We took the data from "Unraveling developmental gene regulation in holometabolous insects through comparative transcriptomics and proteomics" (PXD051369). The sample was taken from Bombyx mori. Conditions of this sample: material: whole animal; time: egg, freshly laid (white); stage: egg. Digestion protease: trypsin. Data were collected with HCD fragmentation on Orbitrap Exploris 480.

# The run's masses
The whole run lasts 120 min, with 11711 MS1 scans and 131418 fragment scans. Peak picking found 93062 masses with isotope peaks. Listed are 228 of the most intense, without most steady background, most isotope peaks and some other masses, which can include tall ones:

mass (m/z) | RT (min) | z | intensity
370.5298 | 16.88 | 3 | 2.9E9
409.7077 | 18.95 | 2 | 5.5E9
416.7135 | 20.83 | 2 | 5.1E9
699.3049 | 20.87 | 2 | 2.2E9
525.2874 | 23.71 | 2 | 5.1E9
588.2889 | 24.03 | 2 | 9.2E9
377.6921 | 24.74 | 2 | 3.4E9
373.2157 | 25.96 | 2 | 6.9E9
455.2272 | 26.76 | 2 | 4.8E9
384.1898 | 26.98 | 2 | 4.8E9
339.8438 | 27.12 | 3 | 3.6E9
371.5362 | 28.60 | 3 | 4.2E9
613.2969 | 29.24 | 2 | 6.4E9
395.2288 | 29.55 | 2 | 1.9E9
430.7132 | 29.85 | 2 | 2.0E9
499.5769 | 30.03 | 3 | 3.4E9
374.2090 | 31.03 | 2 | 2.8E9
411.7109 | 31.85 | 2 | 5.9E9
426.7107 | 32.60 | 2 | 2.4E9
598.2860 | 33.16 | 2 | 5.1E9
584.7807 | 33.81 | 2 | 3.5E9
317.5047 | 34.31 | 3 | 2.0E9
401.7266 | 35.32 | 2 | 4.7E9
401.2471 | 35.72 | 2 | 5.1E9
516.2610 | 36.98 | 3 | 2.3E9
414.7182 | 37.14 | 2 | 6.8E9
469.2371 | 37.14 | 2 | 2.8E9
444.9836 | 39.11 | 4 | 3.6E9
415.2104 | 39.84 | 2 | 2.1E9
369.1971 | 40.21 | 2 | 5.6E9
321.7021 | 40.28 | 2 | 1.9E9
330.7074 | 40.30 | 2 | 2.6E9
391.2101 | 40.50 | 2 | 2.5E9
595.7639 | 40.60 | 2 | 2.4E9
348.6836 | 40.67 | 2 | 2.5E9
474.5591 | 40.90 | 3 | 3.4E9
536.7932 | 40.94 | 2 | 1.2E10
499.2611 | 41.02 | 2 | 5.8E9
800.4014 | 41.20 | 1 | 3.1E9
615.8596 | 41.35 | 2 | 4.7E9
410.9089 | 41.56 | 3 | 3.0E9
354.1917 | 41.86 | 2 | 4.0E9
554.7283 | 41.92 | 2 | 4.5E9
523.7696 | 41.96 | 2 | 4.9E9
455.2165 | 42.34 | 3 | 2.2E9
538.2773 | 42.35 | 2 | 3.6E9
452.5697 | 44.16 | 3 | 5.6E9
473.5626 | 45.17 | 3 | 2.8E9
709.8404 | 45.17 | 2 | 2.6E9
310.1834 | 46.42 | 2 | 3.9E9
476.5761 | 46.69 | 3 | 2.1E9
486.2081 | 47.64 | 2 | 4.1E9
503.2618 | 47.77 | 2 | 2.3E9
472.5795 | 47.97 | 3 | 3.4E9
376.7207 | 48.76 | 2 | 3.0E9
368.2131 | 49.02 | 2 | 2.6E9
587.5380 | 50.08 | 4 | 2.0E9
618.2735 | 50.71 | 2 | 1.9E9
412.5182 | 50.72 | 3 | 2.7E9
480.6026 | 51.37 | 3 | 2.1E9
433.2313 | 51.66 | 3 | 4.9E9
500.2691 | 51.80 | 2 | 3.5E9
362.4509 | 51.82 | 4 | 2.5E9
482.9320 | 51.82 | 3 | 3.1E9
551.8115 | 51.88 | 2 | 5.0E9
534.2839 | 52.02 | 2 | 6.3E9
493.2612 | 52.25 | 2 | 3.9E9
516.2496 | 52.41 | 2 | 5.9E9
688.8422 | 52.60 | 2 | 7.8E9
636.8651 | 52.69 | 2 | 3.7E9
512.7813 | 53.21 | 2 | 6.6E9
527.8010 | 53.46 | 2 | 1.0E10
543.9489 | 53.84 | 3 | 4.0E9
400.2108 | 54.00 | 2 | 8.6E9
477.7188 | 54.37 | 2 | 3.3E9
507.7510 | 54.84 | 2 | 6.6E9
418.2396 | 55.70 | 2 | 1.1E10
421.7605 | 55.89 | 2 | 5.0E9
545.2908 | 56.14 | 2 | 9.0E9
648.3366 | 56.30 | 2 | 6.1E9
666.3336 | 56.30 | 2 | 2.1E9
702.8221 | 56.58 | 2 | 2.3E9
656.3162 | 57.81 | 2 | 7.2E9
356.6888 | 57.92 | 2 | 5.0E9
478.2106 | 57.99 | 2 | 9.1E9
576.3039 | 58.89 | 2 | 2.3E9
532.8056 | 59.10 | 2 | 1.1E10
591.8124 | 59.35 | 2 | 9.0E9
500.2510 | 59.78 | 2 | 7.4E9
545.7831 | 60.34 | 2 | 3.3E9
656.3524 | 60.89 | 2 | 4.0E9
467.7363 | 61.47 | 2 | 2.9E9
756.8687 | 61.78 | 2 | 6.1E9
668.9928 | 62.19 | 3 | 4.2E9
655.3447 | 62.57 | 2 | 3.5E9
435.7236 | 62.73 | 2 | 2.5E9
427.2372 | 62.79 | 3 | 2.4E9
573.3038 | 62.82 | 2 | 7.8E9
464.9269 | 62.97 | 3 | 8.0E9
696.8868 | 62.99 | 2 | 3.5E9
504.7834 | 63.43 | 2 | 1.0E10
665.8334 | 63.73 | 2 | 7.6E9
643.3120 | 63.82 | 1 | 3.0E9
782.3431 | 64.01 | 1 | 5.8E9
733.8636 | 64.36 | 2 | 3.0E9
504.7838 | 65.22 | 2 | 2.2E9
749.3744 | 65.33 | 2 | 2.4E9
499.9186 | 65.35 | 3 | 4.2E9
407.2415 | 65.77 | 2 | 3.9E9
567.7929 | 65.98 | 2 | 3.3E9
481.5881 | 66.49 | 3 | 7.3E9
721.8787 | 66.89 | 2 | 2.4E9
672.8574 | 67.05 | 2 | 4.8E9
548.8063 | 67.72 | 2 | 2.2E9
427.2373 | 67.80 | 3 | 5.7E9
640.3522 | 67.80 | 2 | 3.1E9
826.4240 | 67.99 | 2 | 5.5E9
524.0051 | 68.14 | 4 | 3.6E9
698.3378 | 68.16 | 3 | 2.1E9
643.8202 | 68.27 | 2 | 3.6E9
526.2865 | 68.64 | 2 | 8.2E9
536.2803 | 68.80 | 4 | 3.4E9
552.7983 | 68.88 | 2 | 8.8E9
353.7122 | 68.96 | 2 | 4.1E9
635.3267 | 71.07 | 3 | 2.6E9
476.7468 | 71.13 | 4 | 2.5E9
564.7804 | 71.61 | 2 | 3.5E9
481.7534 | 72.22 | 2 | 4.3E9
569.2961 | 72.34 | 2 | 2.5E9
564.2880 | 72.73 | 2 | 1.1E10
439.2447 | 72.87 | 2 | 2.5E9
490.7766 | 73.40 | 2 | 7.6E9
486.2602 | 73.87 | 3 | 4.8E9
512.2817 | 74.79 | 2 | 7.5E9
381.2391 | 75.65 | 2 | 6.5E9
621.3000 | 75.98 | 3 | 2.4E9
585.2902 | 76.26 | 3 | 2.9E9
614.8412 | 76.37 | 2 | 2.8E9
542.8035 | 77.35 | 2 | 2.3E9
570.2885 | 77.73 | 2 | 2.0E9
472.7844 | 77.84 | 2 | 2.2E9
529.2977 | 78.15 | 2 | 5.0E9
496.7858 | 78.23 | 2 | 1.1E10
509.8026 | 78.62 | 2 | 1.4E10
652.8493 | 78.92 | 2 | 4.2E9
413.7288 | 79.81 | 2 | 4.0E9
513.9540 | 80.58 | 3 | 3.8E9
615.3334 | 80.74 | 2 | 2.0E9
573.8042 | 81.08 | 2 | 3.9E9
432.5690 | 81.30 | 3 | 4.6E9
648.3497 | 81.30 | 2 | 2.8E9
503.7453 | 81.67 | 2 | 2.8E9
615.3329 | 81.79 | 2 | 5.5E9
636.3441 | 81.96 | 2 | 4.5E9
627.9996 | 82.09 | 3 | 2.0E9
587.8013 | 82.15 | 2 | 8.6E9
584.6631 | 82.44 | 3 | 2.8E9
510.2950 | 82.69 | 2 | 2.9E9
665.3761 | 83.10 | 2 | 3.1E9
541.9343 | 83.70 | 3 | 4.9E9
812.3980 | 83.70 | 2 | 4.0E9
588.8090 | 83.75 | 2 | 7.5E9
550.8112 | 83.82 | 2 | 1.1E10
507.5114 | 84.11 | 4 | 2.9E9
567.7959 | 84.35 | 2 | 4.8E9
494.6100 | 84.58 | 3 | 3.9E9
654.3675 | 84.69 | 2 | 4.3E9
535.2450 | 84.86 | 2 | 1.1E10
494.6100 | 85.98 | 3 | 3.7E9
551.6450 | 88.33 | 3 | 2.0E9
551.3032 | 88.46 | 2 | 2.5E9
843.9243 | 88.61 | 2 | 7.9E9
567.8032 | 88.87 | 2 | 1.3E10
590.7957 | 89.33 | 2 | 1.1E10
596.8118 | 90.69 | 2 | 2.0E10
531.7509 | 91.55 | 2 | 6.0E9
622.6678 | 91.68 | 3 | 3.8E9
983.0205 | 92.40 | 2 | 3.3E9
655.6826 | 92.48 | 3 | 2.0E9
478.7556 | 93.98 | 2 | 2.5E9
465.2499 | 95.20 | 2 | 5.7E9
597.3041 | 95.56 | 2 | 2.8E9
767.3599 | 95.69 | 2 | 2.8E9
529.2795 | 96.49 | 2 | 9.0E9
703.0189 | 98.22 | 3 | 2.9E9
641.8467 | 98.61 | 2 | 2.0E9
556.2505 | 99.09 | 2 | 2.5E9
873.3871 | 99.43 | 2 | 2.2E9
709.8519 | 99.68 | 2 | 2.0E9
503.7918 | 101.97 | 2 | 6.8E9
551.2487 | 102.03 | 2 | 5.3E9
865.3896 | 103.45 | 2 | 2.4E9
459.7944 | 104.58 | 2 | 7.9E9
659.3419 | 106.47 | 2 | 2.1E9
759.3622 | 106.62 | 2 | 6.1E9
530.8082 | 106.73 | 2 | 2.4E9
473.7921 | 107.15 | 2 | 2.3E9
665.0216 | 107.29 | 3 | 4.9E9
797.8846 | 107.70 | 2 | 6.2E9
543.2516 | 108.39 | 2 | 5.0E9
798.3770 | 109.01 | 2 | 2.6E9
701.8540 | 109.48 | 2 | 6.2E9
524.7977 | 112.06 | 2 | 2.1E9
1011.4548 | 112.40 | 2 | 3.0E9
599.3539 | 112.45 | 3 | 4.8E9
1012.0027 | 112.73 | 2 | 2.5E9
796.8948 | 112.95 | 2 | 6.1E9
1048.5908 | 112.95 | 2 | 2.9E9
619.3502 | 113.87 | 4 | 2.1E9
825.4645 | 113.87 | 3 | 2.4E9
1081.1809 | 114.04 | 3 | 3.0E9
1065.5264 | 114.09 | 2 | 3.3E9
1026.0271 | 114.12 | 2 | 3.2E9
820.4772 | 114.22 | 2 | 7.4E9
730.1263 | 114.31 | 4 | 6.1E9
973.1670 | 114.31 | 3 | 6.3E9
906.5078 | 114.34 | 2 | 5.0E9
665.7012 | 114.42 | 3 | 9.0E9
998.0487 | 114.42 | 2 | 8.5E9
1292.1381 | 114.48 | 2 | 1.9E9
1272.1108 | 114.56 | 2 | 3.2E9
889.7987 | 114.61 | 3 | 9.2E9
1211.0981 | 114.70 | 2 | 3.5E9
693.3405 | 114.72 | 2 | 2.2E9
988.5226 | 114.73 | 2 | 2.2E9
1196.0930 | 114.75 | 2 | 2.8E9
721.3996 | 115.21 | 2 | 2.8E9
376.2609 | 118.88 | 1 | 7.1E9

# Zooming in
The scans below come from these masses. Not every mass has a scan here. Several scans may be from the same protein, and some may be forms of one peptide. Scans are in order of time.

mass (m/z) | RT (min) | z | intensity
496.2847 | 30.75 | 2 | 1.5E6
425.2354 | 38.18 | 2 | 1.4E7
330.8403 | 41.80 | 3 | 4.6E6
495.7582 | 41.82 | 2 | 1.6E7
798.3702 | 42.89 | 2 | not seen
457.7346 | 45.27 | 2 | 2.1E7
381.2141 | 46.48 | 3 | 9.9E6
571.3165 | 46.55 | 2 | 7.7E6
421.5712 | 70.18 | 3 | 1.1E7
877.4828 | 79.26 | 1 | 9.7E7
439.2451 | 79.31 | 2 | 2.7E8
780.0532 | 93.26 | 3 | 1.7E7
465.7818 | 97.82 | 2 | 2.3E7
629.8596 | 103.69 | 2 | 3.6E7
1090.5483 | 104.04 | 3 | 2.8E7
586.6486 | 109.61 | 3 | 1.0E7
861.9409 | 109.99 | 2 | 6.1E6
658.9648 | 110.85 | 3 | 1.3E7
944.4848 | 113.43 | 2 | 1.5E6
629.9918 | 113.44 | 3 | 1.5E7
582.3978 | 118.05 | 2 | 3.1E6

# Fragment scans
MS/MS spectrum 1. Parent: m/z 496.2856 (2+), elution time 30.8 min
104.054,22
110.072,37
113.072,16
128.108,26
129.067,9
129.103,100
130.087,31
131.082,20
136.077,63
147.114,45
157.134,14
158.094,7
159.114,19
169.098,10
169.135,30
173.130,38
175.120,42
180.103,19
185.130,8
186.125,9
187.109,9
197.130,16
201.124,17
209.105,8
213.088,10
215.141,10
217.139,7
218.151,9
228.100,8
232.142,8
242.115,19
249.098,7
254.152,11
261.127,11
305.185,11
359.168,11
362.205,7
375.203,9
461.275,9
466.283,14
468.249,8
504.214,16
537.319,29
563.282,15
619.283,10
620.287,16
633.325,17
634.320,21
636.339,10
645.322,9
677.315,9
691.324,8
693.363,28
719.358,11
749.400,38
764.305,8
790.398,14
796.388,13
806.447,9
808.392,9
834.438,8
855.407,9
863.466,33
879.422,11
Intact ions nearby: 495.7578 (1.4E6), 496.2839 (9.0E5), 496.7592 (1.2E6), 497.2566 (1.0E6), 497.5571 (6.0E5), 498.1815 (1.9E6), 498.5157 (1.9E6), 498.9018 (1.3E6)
Peptide candidates:
#1 KGIGPAYSAK: firm, 99%
Protein: Adenylosuccinate synthetase (A0A8R2R9Y5)
Peak identities:
- y1+, 147.114
- y2+, 218.151
- y3+, 305.185
- y4+, 468.249
- y6+, 636.339
- y7+, 693.363
- y8+, 806.447
- y9+, 863.466
- b2+, 186.125
- y1-H2O+, 129.103
- y1-NH3+, 130.087
- y2-NH3+, 201.124
- b2-NH3+, 169.098
- b6-NH3++, 254.152
- immonium Y, 136.077

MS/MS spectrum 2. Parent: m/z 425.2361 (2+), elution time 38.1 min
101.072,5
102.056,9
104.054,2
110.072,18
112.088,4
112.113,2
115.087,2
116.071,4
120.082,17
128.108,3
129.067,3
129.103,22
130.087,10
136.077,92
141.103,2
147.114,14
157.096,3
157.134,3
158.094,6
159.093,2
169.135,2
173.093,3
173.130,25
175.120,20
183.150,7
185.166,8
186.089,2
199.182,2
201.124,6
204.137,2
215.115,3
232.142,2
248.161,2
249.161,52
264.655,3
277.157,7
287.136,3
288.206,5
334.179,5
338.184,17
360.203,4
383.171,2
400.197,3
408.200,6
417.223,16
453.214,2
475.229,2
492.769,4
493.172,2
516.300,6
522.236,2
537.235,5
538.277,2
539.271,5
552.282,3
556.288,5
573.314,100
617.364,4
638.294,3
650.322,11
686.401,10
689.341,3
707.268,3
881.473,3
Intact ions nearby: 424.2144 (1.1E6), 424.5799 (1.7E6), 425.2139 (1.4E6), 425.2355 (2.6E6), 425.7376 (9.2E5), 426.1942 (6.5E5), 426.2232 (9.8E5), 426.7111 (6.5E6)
Peptide candidates:
#1 YIGVGQGR: firm, 99%
Protein: Adenylosuccinate synthetase (A0A8R2R9Y5)
Peak identities:
- y1+, 175.120
- y2+, 232.142
- y3+, 360.203
- y4+, 417.223
- y6+, 573.314
- y7+, 686.401
- b2+, 277.157
- b3+, 334.179
- y1-NH3+, 158.094
- y2-NH3+, 215.115
- y4-NH3+, 400.197
- y6-NH3+, 556.288
- a2+, 249.161
- internal GQ, 186.089
- immonium Q, 101.072
- immonium R-NH3, 112.088
- immonium Y, 136.077

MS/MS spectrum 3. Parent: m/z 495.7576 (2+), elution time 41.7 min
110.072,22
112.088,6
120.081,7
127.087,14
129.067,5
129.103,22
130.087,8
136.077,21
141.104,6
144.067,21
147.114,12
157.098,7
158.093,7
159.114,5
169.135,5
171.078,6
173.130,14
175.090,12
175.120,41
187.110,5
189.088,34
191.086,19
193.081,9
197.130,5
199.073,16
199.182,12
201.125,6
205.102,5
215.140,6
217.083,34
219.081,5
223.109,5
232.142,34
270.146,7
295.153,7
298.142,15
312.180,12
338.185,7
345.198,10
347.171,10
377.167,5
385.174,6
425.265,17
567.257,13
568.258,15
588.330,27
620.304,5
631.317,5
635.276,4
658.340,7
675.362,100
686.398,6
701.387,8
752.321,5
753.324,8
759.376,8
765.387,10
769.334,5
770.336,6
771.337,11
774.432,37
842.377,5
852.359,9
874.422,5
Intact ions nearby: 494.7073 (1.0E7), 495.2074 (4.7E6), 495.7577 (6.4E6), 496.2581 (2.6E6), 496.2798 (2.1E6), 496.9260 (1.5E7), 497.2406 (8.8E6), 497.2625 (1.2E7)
Peptide candidates:
#1 DTVSYLHR: firm, 99%
Protein: Adenylosuccinate synthetase (A0A8R2R9Y5)
Peak identities:
- y1+, 175.120
- y2+, 312.180
- y3+, 425.265
- y4+, 588.330
- y5+, 675.362
- y5++, 338.185
- y6+, 774.432
- b2+, 217.083
- y1-NH3+, 158.093
- y2-NH3+, 295.153
- y5-NH3+, 658.340
- b2-H2O+, 199.073
- b3-H2O+, 298.142
- b4-H2O+, 385.174
- a2+, 189.088
- internal VS-CO, 159.114
- internal TV-CO, 173.130
- internal VS, 187.110
- internal TV, 201.125
- immonium H, 110.072
- immonium R-NH3, 112.088
- immonium Y, 136.077

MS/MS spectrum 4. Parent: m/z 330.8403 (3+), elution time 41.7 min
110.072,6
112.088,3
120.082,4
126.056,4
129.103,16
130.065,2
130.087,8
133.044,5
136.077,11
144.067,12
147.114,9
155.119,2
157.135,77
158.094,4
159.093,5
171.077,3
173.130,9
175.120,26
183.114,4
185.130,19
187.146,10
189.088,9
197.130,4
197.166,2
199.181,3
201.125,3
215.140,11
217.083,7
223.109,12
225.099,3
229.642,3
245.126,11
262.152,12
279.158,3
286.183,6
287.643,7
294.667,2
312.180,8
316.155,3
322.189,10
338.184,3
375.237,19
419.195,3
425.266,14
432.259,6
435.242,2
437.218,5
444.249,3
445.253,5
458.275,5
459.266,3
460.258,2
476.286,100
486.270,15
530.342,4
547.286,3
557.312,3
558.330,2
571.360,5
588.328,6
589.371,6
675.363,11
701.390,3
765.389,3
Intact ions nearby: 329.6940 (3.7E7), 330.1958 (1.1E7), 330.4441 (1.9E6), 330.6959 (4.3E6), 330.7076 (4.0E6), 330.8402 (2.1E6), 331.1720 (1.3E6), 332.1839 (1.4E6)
Same neutral mass as scan 3, in a different charge state and at about the same time. The peaks in common include that scan's b2+, y1+, y2+, y3+, y4+, y5+ and y5++.
Peptide candidates:
#1 DTVSYLHR: firm, 99%
Protein: Adenylosuccinate synthetase (A0A8R2R9Y5)
Peak identities:
- y1+, 175.120
- y2+, 312.180
- y3+, 425.266
- y4+, 588.328
- y4++, 294.667
- y5+, 675.363
- y5++, 338.184
- b2+, 217.083
- b3+, 316.155
- y1-NH3+, 158.094
- a2+, 189.088
- immonium H, 110.072
- immonium R-NH3, 112.088
- immonium Y, 136.077

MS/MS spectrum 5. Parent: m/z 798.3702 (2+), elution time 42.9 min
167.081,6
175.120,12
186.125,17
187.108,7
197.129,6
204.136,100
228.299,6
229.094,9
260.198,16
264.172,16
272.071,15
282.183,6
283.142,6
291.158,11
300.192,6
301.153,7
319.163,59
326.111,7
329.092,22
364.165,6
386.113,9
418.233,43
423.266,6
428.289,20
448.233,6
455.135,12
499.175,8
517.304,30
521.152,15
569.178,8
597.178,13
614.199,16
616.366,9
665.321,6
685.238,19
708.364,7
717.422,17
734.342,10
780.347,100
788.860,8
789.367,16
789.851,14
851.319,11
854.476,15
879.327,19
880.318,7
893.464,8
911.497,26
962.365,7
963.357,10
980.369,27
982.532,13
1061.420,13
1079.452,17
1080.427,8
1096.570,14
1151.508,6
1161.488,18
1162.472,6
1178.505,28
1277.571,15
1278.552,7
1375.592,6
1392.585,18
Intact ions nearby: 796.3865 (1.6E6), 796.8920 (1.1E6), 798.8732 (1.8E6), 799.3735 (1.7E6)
Peptide candidates:
#1 C(+57.02)Q(-17.03)GGNNAGHTVVVDGK: fair, 70%
#2 none of these: speculative, 30%
Protein: Adenylosuccinate synthetase (A0A8R2R9Y5), if the peptide is right
Peak identities:
- y2+, 204.136
- y3+, 319.163
- y4+, 418.233
- y5+, 517.304
- y6+, 616.366
- y7+, 717.422
- y8+, 854.476
- y9+, 911.497
- y10+, 982.532
- y11+, 1096.570
- b2+, 272.071
- b3+, 329.092
- b4+, 386.113
- b6+, 614.199
- b7+, 685.238
- b9+, 879.327
- b10+, 980.369
- b11+, 1079.452
- b12+, 1178.505
- b13+, 1277.571
- b14+, 1392.585
- y2-H2O+, 186.125
- y2-NH3+, 187.108
- y3-H2O+, 301.153
- b6-NH3+, 597.178
- b10-H2O+, 962.365
- b11-H2O+, 1061.420
- b12-NH3+, 1161.488
- b14-NH3+, 1375.592
- a9+, 851.319
- prec-H2O++, 789.367
- prec-NH3++, 789.851
- internal NN, 229.094
- internal TVV-H2O, 282.183
- internal TVV, 300.192

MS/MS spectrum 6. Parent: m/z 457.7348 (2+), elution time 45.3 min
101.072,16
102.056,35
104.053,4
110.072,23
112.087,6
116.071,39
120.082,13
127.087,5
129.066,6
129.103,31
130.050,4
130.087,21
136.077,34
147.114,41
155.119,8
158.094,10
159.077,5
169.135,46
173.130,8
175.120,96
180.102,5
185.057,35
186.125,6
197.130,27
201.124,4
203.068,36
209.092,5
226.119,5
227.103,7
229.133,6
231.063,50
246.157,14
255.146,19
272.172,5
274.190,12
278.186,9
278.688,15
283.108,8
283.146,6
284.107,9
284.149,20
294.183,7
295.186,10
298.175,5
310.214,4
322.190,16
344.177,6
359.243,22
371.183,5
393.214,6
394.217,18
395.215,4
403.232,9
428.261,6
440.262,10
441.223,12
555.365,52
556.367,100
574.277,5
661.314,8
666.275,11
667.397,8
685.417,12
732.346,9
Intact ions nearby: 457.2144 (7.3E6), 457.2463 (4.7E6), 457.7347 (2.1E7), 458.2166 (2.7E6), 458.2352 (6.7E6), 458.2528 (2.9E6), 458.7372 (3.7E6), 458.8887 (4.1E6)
Peptide candidates: not identified

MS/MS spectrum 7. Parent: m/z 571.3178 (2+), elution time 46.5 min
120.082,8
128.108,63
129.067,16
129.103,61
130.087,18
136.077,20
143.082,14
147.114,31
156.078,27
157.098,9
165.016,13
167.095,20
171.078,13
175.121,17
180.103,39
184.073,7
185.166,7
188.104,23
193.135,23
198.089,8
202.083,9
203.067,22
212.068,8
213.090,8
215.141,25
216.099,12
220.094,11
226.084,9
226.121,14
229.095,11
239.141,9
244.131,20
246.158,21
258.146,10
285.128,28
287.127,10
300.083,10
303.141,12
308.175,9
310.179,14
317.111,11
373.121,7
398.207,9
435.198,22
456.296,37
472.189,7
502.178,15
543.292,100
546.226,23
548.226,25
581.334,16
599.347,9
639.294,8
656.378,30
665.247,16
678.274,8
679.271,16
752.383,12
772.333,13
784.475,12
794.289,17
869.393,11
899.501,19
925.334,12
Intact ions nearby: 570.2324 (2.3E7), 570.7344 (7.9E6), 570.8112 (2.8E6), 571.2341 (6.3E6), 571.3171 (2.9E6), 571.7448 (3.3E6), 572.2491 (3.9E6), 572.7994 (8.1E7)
Peptide candidates:
#1 ELDKLPAEAR: firm, 99%
Protein: Adenylosuccinate synthetase (A0A8R2R9Y5)
Peak identities:
- y1+, 175.121
- y2+, 246.158
- y5+, 543.292
- y6+, 656.378
- y7+, 784.475
- y8+, 899.501
- b5+, 599.347
- b5-H2O+, 581.334
- a2+, 215.141

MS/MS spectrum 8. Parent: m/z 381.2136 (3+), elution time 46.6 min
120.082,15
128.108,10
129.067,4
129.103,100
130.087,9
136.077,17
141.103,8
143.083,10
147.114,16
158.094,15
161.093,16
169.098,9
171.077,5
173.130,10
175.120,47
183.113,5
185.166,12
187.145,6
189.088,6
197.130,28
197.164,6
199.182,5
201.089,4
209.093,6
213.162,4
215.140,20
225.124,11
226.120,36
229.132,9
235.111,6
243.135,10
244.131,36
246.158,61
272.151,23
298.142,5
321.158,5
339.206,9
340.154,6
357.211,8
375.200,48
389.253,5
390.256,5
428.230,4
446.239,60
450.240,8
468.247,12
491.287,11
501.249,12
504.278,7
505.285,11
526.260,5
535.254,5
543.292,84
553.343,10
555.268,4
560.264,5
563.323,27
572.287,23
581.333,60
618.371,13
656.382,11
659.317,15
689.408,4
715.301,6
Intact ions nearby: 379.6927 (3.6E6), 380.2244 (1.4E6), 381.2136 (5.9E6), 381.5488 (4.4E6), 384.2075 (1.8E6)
The same neutral mass as scan 7, at another charge and at about the same time. Shared peaks include scan 7's y1+, y2+, y5+ and y6+.
Peptide candidates:
#1 ELDKLPAEAR: firm, 99%
Protein: Adenylosuccinate synthetase (A0A8R2R9Y5)
Peak identities:
- y1+, 175.120
- y2+, 246.158
- y3+, 375.200
- y4+, 446.239
- y5+, 543.292
- y5++, 272.151
- y6+, 656.382
- b2+, 243.135
- y1-NH3+, 158.094
- y2-NH3+, 229.132
- y4-H2O+, 428.230
- y5-NH3+, 526.260
- b2-H2O+, 225.124
- b3-H2O+, 340.154
- b4-H2O+, 468.247
- b5-H2O+, 581.333
- a2+, 215.140
- internal PA-CO, 141.103
- internal PA, 169.098
- internal AE, 201.089
- internal DK, 244.131
- internal PAE, 298.142

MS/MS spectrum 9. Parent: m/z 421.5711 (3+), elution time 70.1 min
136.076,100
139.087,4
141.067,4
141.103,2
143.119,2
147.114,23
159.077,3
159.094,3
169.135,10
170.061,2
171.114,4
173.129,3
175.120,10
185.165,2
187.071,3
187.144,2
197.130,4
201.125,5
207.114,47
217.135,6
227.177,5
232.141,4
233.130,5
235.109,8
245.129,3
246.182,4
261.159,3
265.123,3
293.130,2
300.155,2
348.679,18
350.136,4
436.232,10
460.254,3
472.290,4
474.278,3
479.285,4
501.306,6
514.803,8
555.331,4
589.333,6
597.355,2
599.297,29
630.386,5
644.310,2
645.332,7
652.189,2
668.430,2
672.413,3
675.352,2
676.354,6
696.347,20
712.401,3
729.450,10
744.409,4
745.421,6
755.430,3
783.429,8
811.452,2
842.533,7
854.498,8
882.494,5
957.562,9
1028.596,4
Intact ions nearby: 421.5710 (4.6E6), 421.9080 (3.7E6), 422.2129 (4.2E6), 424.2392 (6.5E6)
Peptide candidates:
#1 AYADLVRPMVK: firm, 99%
Protein: Adenylosuccinate synthetase (A0A8R2R9Y5)
Peak identities:
- y1+, 147.114
- y2+, 246.182
- y4+, 474.278
- y5+, 630.386
- y6+, 729.450
- y7+, 842.533
- y8+, 957.562
- y8++, 479.285
- y9+, 1028.596
- y9++, 514.803
- b2+, 235.109
- a2+, 207.114
- internal AD-CO, 159.077
- internal AD, 187.071
- internal ADL, 300.155
- internal YAD, 350.136
- immonium Y, 136.076

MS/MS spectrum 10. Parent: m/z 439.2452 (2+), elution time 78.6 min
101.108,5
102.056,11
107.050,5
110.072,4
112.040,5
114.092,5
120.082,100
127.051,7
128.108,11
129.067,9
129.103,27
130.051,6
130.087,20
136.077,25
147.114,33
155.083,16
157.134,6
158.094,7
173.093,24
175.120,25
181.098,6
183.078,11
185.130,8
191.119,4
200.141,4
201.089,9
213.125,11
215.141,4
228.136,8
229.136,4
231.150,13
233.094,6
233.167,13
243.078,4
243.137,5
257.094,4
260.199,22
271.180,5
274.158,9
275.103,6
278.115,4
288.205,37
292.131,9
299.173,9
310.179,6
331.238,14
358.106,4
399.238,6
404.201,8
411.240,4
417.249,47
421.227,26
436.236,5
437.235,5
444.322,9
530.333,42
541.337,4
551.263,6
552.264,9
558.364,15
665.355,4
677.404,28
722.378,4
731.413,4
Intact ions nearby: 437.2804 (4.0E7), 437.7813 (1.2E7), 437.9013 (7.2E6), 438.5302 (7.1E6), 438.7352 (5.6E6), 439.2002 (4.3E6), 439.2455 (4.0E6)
Peptide candidates:
#1 EAFLELR: firm, 99%
Protein: NADH dehydrogenase [ubiquinone] 1 beta subcomplex subunit 11, mitochondrial (101739775, A0A8R2AL56)
Peak identities:
- y1+, 175.120
- y2+, 288.205
- y3+, 417.249
- y4+, 530.333
- y5+, 677.404
- b2+, 201.089
- y1-NH3+, 158.094
- y2-NH3+, 271.180
- y3-H2O+, 399.238
- y6-NH3+, 731.413
- b2-H2O+, 183.078
- a1+, 102.056
- a2+, 173.093
- internal LE-CO, 215.141
- internal LE, 243.137
- immonium F, 120.082

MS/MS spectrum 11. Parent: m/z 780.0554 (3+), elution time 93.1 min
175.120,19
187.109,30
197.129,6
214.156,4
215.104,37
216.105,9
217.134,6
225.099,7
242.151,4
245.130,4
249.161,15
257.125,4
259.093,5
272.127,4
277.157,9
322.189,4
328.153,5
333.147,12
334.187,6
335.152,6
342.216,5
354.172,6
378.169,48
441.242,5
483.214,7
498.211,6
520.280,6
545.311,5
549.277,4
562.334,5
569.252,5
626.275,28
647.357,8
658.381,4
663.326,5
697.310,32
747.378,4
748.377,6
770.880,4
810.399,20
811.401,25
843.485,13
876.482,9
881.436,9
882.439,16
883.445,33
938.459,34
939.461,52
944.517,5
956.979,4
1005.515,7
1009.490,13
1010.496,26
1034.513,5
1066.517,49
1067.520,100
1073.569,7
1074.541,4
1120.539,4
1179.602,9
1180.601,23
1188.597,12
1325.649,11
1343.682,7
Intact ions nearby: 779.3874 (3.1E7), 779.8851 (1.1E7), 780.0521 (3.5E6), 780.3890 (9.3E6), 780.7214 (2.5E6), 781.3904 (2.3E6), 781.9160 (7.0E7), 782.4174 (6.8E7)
Peptide candidates:
#1 VGDGPFPTELHDETGQLLQER: firm, 98%
Protein: Adenylosuccinate synthetase (A0A8R2R9Y5)
Peak identities:
- y1+, 175.120
- y4+, 545.311
- y5+, 658.381
- y7+, 843.485
- y8+, 944.517
- y9+, 1073.569
- y10+, 1188.597
- y11+, 1325.649
- y11++, 663.326
- y15++, 883.445
- y16++, 956.979
- y17++, 1005.515
- b3+, 272.127
- b19-NH3++, 1009.490
Another precursor seems to contribute: DVYLGAGALAGAYC(+57.02)R (2+), giving b2+ 215.104, y2+ 335.152, b3+ 378.169, y4+ 569.252, y5+ 626.275, y6+ 697.310, b8+ 747.378, y7+ 810.399, y8+ 881.436, y9+ 938.459, y11+ 1066.517, y12+ 1179.602

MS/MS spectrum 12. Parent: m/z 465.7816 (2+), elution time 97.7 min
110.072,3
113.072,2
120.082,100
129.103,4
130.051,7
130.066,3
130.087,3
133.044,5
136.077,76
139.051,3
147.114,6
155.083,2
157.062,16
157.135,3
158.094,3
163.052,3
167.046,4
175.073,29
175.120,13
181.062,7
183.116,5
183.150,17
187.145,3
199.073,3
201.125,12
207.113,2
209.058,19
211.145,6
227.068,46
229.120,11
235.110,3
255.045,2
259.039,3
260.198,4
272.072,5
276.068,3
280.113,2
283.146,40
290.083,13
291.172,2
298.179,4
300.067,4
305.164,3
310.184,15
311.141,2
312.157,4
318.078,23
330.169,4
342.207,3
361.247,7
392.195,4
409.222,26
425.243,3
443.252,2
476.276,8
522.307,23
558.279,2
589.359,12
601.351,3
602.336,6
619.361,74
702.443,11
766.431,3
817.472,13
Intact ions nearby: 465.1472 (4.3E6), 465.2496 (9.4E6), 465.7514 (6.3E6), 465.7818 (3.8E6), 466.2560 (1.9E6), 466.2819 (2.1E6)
Peptide candidates:
#1 LDILDTLK: good, 90%
Protein: Adenylosuccinate synthetase (A0A8R2R9Y5)
Peak identities:
- y1+, 147.114
- y2+, 260.198
- y3+, 361.247
- y4+, 476.276
- y5+, 589.359
- y6+, 702.443
- y7+, 817.472
- b2+, 229.120
- b3+, 342.207
- y1-H2O+, 129.103
- y1-NH3+, 130.087
- a2+, 201.125
Another precursor seems to contribute: YFPLSFR (2+), giving y1+ 175.120, b2+ 311.141, y3+ 409.222, y4+ 522.307, y5+ 619.361, y6+ 766.431

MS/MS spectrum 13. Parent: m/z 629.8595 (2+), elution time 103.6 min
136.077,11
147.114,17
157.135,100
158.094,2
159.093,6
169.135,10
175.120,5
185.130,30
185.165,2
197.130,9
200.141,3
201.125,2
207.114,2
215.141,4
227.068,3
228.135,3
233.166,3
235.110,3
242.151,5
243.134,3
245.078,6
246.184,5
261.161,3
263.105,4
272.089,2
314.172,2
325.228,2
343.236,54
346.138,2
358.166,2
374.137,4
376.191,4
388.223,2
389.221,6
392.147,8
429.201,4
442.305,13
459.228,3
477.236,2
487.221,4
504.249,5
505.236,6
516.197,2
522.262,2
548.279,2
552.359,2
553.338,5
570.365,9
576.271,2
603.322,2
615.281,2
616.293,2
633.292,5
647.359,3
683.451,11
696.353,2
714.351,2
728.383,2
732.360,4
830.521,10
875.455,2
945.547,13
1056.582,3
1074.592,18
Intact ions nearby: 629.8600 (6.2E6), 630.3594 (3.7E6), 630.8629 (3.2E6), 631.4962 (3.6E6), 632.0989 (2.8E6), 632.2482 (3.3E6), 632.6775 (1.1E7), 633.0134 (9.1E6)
Peptide candidates:
#1 AIEDFLQVPVK: firm, 99%
Protein: Adenylosuccinate synthetase (A0A8R2R9Y5)
Peak identities:
- y1+, 147.114
- y2+, 246.184
- y3+, 343.236
- y4+, 442.305
- y5+, 570.365
- y6+, 683.451
- y7+, 830.521
- y8+, 945.547
- y9+, 1074.592
- b2+, 185.130
- b3+, 314.172
- b4+, 429.201
- b5+, 576.271
- y3-H2O+, 325.228
- y5-NH3+, 553.338
- y9-H2O+, 1056.582
- a2+, 157.135
- a5+, 548.279
- internal VP-CO, 169.135
- internal VP, 197.130
- internal QV-CO, 200.141
- internal IE-CO, 215.141
- internal ED-H2O, 227.068
- internal QV, 228.135
- internal FL-CO, 233.166
- internal DF-CO, 235.110
- internal LQ, 242.151
- internal IE, 243.134
- internal ED, 245.078
- internal FL, 261.161
- internal DF, 263.105
- internal IED, 358.166
- internal EDF-H2O, 374.137
- internal DFL, 376.191
- internal FLQ, 389.221
- internal EDF, 392.147
- internal DFLQ, 504.249
- internal IEDF, 505.236

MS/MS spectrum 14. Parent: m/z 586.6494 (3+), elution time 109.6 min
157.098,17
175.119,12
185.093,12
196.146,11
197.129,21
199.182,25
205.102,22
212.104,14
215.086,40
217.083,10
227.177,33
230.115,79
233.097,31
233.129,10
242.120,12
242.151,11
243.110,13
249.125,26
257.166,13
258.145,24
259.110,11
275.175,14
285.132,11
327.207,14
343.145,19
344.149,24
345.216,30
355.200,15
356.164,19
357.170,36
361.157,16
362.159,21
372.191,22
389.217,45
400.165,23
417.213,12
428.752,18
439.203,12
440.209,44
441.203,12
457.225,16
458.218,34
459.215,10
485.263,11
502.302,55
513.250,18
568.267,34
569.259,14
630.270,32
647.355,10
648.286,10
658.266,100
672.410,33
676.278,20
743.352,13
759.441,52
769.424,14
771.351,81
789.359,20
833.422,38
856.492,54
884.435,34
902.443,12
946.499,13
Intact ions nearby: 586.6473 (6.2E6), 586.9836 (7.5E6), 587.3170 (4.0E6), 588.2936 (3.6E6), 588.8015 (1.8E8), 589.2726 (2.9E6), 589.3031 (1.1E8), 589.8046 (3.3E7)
Peptide candidates:
#1 EFDFHLLPSGIINQK: firm, 99%
Protein: Adenylosuccinate synthetase (A0A8R2R9Y5)
Peak identities:
- y2+, 275.175
- y3+, 389.217
- y4+, 502.302
- y6+, 672.410
- y7+, 759.441
- y8+, 856.492
- y8++, 428.752
- b5+, 676.278
- b6+, 789.359
- b7+, 902.443
- y2-NH3+, 258.145
- y3-NH3+, 372.191
- b2-H2O+, 259.110
- b5-H2O+, 658.266
- b6-H2O+, 771.351
- b7-H2O+, 884.435
- a2+, 249.125
- a5+, 648.286
- internal LPSG, 355.200
- internal DFH, 400.165
- internal DFHL, 513.250

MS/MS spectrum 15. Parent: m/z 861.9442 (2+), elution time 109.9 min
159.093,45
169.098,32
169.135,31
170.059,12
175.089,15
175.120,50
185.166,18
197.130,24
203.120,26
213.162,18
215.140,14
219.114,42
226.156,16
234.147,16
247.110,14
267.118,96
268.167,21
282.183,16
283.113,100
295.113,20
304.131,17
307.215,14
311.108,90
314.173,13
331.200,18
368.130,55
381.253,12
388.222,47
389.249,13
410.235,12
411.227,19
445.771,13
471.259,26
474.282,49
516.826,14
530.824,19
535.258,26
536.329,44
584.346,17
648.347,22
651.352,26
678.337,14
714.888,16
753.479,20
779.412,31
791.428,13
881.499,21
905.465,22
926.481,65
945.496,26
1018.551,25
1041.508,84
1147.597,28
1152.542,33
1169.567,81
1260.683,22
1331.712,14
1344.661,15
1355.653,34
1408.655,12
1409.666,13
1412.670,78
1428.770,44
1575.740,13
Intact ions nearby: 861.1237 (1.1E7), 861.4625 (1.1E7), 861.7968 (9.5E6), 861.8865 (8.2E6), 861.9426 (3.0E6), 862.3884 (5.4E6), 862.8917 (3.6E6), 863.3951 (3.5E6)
Peptide candidates:
#1 M(+15.99)FPALELNIDSELSK: good, 90%
Protein: Adenylosuccinate synthetase (A0A8R2R9Y5)
Peak identities:
- y2+, 234.147
- y6+, 678.337
- y7+, 791.428
- y8+, 905.465
- y9+, 1018.551
- y10+, 1147.597
- y11+, 1260.683
- y12+, 1331.712
- y13+, 1428.770
- y13++, 714.888
- b2+, 295.113
- y14-H2O++, 779.412
- a2+, 267.118
Another precursor seems to contribute: M(+15.99)YGWQDFQDFTLR (2+), giving y1+ 175.120, b2+ 311.108, b3+ 368.130, y5+ 651.352, y7+ 926.481, y8+ 1041.508, y9+ 1169.567, y10+ 1355.653, y11+ 1412.670, y12+ 1575.740

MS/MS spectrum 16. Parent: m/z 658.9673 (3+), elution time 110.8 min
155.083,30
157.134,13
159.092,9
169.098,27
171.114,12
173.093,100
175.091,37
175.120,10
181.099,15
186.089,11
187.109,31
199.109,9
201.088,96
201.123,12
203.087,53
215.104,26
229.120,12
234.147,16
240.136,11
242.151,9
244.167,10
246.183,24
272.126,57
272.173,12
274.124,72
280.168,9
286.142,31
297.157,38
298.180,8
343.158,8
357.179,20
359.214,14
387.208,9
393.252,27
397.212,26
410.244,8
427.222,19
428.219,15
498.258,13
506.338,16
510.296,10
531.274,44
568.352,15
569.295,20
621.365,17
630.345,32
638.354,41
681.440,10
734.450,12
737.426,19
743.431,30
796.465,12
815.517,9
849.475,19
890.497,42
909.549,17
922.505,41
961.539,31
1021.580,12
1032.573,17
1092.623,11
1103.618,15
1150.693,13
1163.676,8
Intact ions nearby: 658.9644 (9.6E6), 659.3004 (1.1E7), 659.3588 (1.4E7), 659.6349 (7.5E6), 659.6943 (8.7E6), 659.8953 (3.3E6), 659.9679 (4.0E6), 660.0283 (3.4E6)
Peptide candidates: no reliable match

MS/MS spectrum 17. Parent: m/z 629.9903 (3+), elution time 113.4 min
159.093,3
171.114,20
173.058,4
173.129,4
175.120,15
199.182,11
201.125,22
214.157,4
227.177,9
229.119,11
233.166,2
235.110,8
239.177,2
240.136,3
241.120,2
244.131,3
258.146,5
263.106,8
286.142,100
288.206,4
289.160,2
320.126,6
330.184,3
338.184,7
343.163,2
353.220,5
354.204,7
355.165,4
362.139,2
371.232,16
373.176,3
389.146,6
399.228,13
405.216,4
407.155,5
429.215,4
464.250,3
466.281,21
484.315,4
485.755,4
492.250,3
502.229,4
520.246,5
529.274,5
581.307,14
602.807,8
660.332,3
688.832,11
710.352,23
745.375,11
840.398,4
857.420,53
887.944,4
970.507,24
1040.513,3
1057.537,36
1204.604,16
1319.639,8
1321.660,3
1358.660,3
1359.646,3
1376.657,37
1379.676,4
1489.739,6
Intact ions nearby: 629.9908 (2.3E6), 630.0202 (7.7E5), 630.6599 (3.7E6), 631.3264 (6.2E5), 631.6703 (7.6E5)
Peptide candidates:
#1 IGDLLGDFSLFEDKYR: firm, 99%
Protein: Adenylosuccinate synthetase (A0A8R2R9Y5)
Peak identities:
- y1+, 175.120
- y2+, 338.184
- y3+, 466.281
- y4+, 581.307
- y5+, 710.352
- y6+, 857.420
- y6++, 429.215
- y7+, 970.507
- y7++, 485.755
- y8+, 1057.537
- y8++, 529.274
- y9+, 1204.604
- y9++, 602.807
- y10+, 1319.639
- y11+, 1376.657
- y11++, 688.832
- y12+, 1489.739
- y12++, 745.375
- y15++, 887.944
- b2+, 171.114
- b3+, 286.142
- b4+, 399.228
- y6-NH3+, 840.398
- y8-NH3+, 1040.513
- y11-H2O+, 1358.660
- a3+, 258.146
- a4+, 371.232
- internal GD, 173.058
- internal SL-CO, 173.129
- internal LL-CO, 199.182
- internal SL, 201.125
- internal LL, 227.177
- internal DL, 229.119
- internal FS, 235.110
- internal DK, 244.131
- internal DF, 263.106
- internal GDF, 320.126
- internal EDK-H2O, 355.165
- internal EDK, 373.176
- internal FEDK, 520.246

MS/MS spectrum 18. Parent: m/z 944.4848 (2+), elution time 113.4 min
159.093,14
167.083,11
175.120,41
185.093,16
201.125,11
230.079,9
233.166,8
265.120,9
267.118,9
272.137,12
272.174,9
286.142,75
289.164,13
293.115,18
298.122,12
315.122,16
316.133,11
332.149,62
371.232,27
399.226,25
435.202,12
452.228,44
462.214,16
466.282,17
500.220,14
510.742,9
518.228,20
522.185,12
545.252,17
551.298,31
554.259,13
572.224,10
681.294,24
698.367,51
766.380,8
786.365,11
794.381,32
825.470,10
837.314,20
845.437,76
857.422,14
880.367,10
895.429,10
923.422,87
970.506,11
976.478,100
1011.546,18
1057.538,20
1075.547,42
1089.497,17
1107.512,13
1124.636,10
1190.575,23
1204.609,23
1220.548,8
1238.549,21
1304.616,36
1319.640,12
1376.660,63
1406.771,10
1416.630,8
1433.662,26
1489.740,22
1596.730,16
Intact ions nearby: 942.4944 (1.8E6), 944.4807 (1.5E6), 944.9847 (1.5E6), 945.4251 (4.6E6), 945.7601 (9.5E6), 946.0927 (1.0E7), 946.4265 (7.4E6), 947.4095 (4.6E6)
The same neutral mass as scan 17, in a different charge state and at about the same time. Shared peaks include that scan's y3+, y6+, y7+, y8+, y9+, y10+, y11+ and y12+.
Peptide candidates:
#1 IGDLLGDFSLFEDKYR: firm, 99%
Protein: Adenylosuccinate synthetase (A0A8R2R9Y5)
Peak identities:
- y1+, 175.120
- y3+, 466.282
- y6+, 857.422
- y7+, 970.506
- y8+, 1057.538
- y9+, 1204.609
- y10+, 1319.640
- y11+, 1376.660
- y12+, 1489.740
- b3+, 286.142
- b4+, 399.226
- a4+, 371.232

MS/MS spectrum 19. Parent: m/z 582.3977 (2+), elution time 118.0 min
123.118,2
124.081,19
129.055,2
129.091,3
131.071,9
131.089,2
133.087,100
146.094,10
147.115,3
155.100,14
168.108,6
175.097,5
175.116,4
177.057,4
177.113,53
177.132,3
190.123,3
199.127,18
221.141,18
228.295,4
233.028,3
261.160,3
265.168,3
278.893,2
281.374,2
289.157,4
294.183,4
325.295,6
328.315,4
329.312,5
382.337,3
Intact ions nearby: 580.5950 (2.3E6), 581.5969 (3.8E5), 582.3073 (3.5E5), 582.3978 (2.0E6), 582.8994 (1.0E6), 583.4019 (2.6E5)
Peptide candidates: unassigned

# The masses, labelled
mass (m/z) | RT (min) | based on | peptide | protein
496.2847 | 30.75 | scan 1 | KGIGPAYSAK | Adenylosuccinate synthetase (A0A8R2R9Y5)
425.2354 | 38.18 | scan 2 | YIGVGQGR | Adenylosuccinate synthetase (A0A8R2R9Y5)
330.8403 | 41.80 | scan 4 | DTVSYLHR | Adenylosuccinate synthetase (A0A8R2R9Y5)
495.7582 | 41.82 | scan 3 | DTVSYLHR | Adenylosuccinate synthetase (A0A8R2R9Y5)
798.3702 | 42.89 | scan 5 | C(+57.02)Q(-17.03)GGNNAGHTVVVDGK (uncertain) | Adenylosuccinate synthetase (A0A8R2R9Y5), if the peptide is right
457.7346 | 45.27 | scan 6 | unknown | -
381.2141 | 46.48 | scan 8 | ELDKLPAEAR | Adenylosuccinate synthetase (A0A8R2R9Y5)
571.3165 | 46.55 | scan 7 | ELDKLPAEAR | Adenylosuccinate synthetase (A0A8R2R9Y5)
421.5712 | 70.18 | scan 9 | AYADLVRPMVK | Adenylosuccinate synthetase (A0A8R2R9Y5)
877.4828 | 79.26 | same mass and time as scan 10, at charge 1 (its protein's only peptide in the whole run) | EAFLELR | NADH dehydrogenase [ubiquinone] 1 beta subcomplex subunit 11, mitochondrial (A0A8R2AL56) (rests on one peptide)
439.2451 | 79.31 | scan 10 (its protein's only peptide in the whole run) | EAFLELR | NADH dehydrogenase [ubiquinone] 1 beta subcomplex subunit 11, mitochondrial (A0A8R2AL56) (rests on one peptide)
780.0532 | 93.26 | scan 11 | VGDGPFPTELHDETGQLLQER | Adenylosuccinate synthetase (A0A8R2R9Y5)
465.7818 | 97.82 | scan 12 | LDILDTLK | Adenylosuccinate synthetase (A0A8R2R9Y5)
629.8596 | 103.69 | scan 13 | AIEDFLQVPVK | Adenylosuccinate synthetase (A0A8R2R9Y5)
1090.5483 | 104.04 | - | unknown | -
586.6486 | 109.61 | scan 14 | EFDFHLLPSGIINQK | Adenylosuccinate synthetase (A0A8R2R9Y5)
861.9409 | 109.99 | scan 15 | M(+15.99)FPALELNIDSELSK | Adenylosuccinate synthetase (A0A8R2R9Y5)
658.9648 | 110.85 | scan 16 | unknown | -
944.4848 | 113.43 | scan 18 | IGDLLGDFSLFEDKYR | Adenylosuccinate synthetase (A0A8R2R9Y5)
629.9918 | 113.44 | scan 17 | IGDLLGDFSLFEDKYR | Adenylosuccinate synthetase (A0A8R2R9Y5)
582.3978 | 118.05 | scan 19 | unknown | -

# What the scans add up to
- Scans 1, 2, 3, 4, 7, 8, 9, 11, 12, 13, 14, 15, 17 and 18: 11 peptides of Adenylosuccinate synthetase (A0A8R2R9Y5). These scans cover residues 77-91, 160-169, 177-192, 201-215, 218-236, 299-319, 358-365, 412-421 and 426-444 of its 451 residues. Scan 5 may belong here too.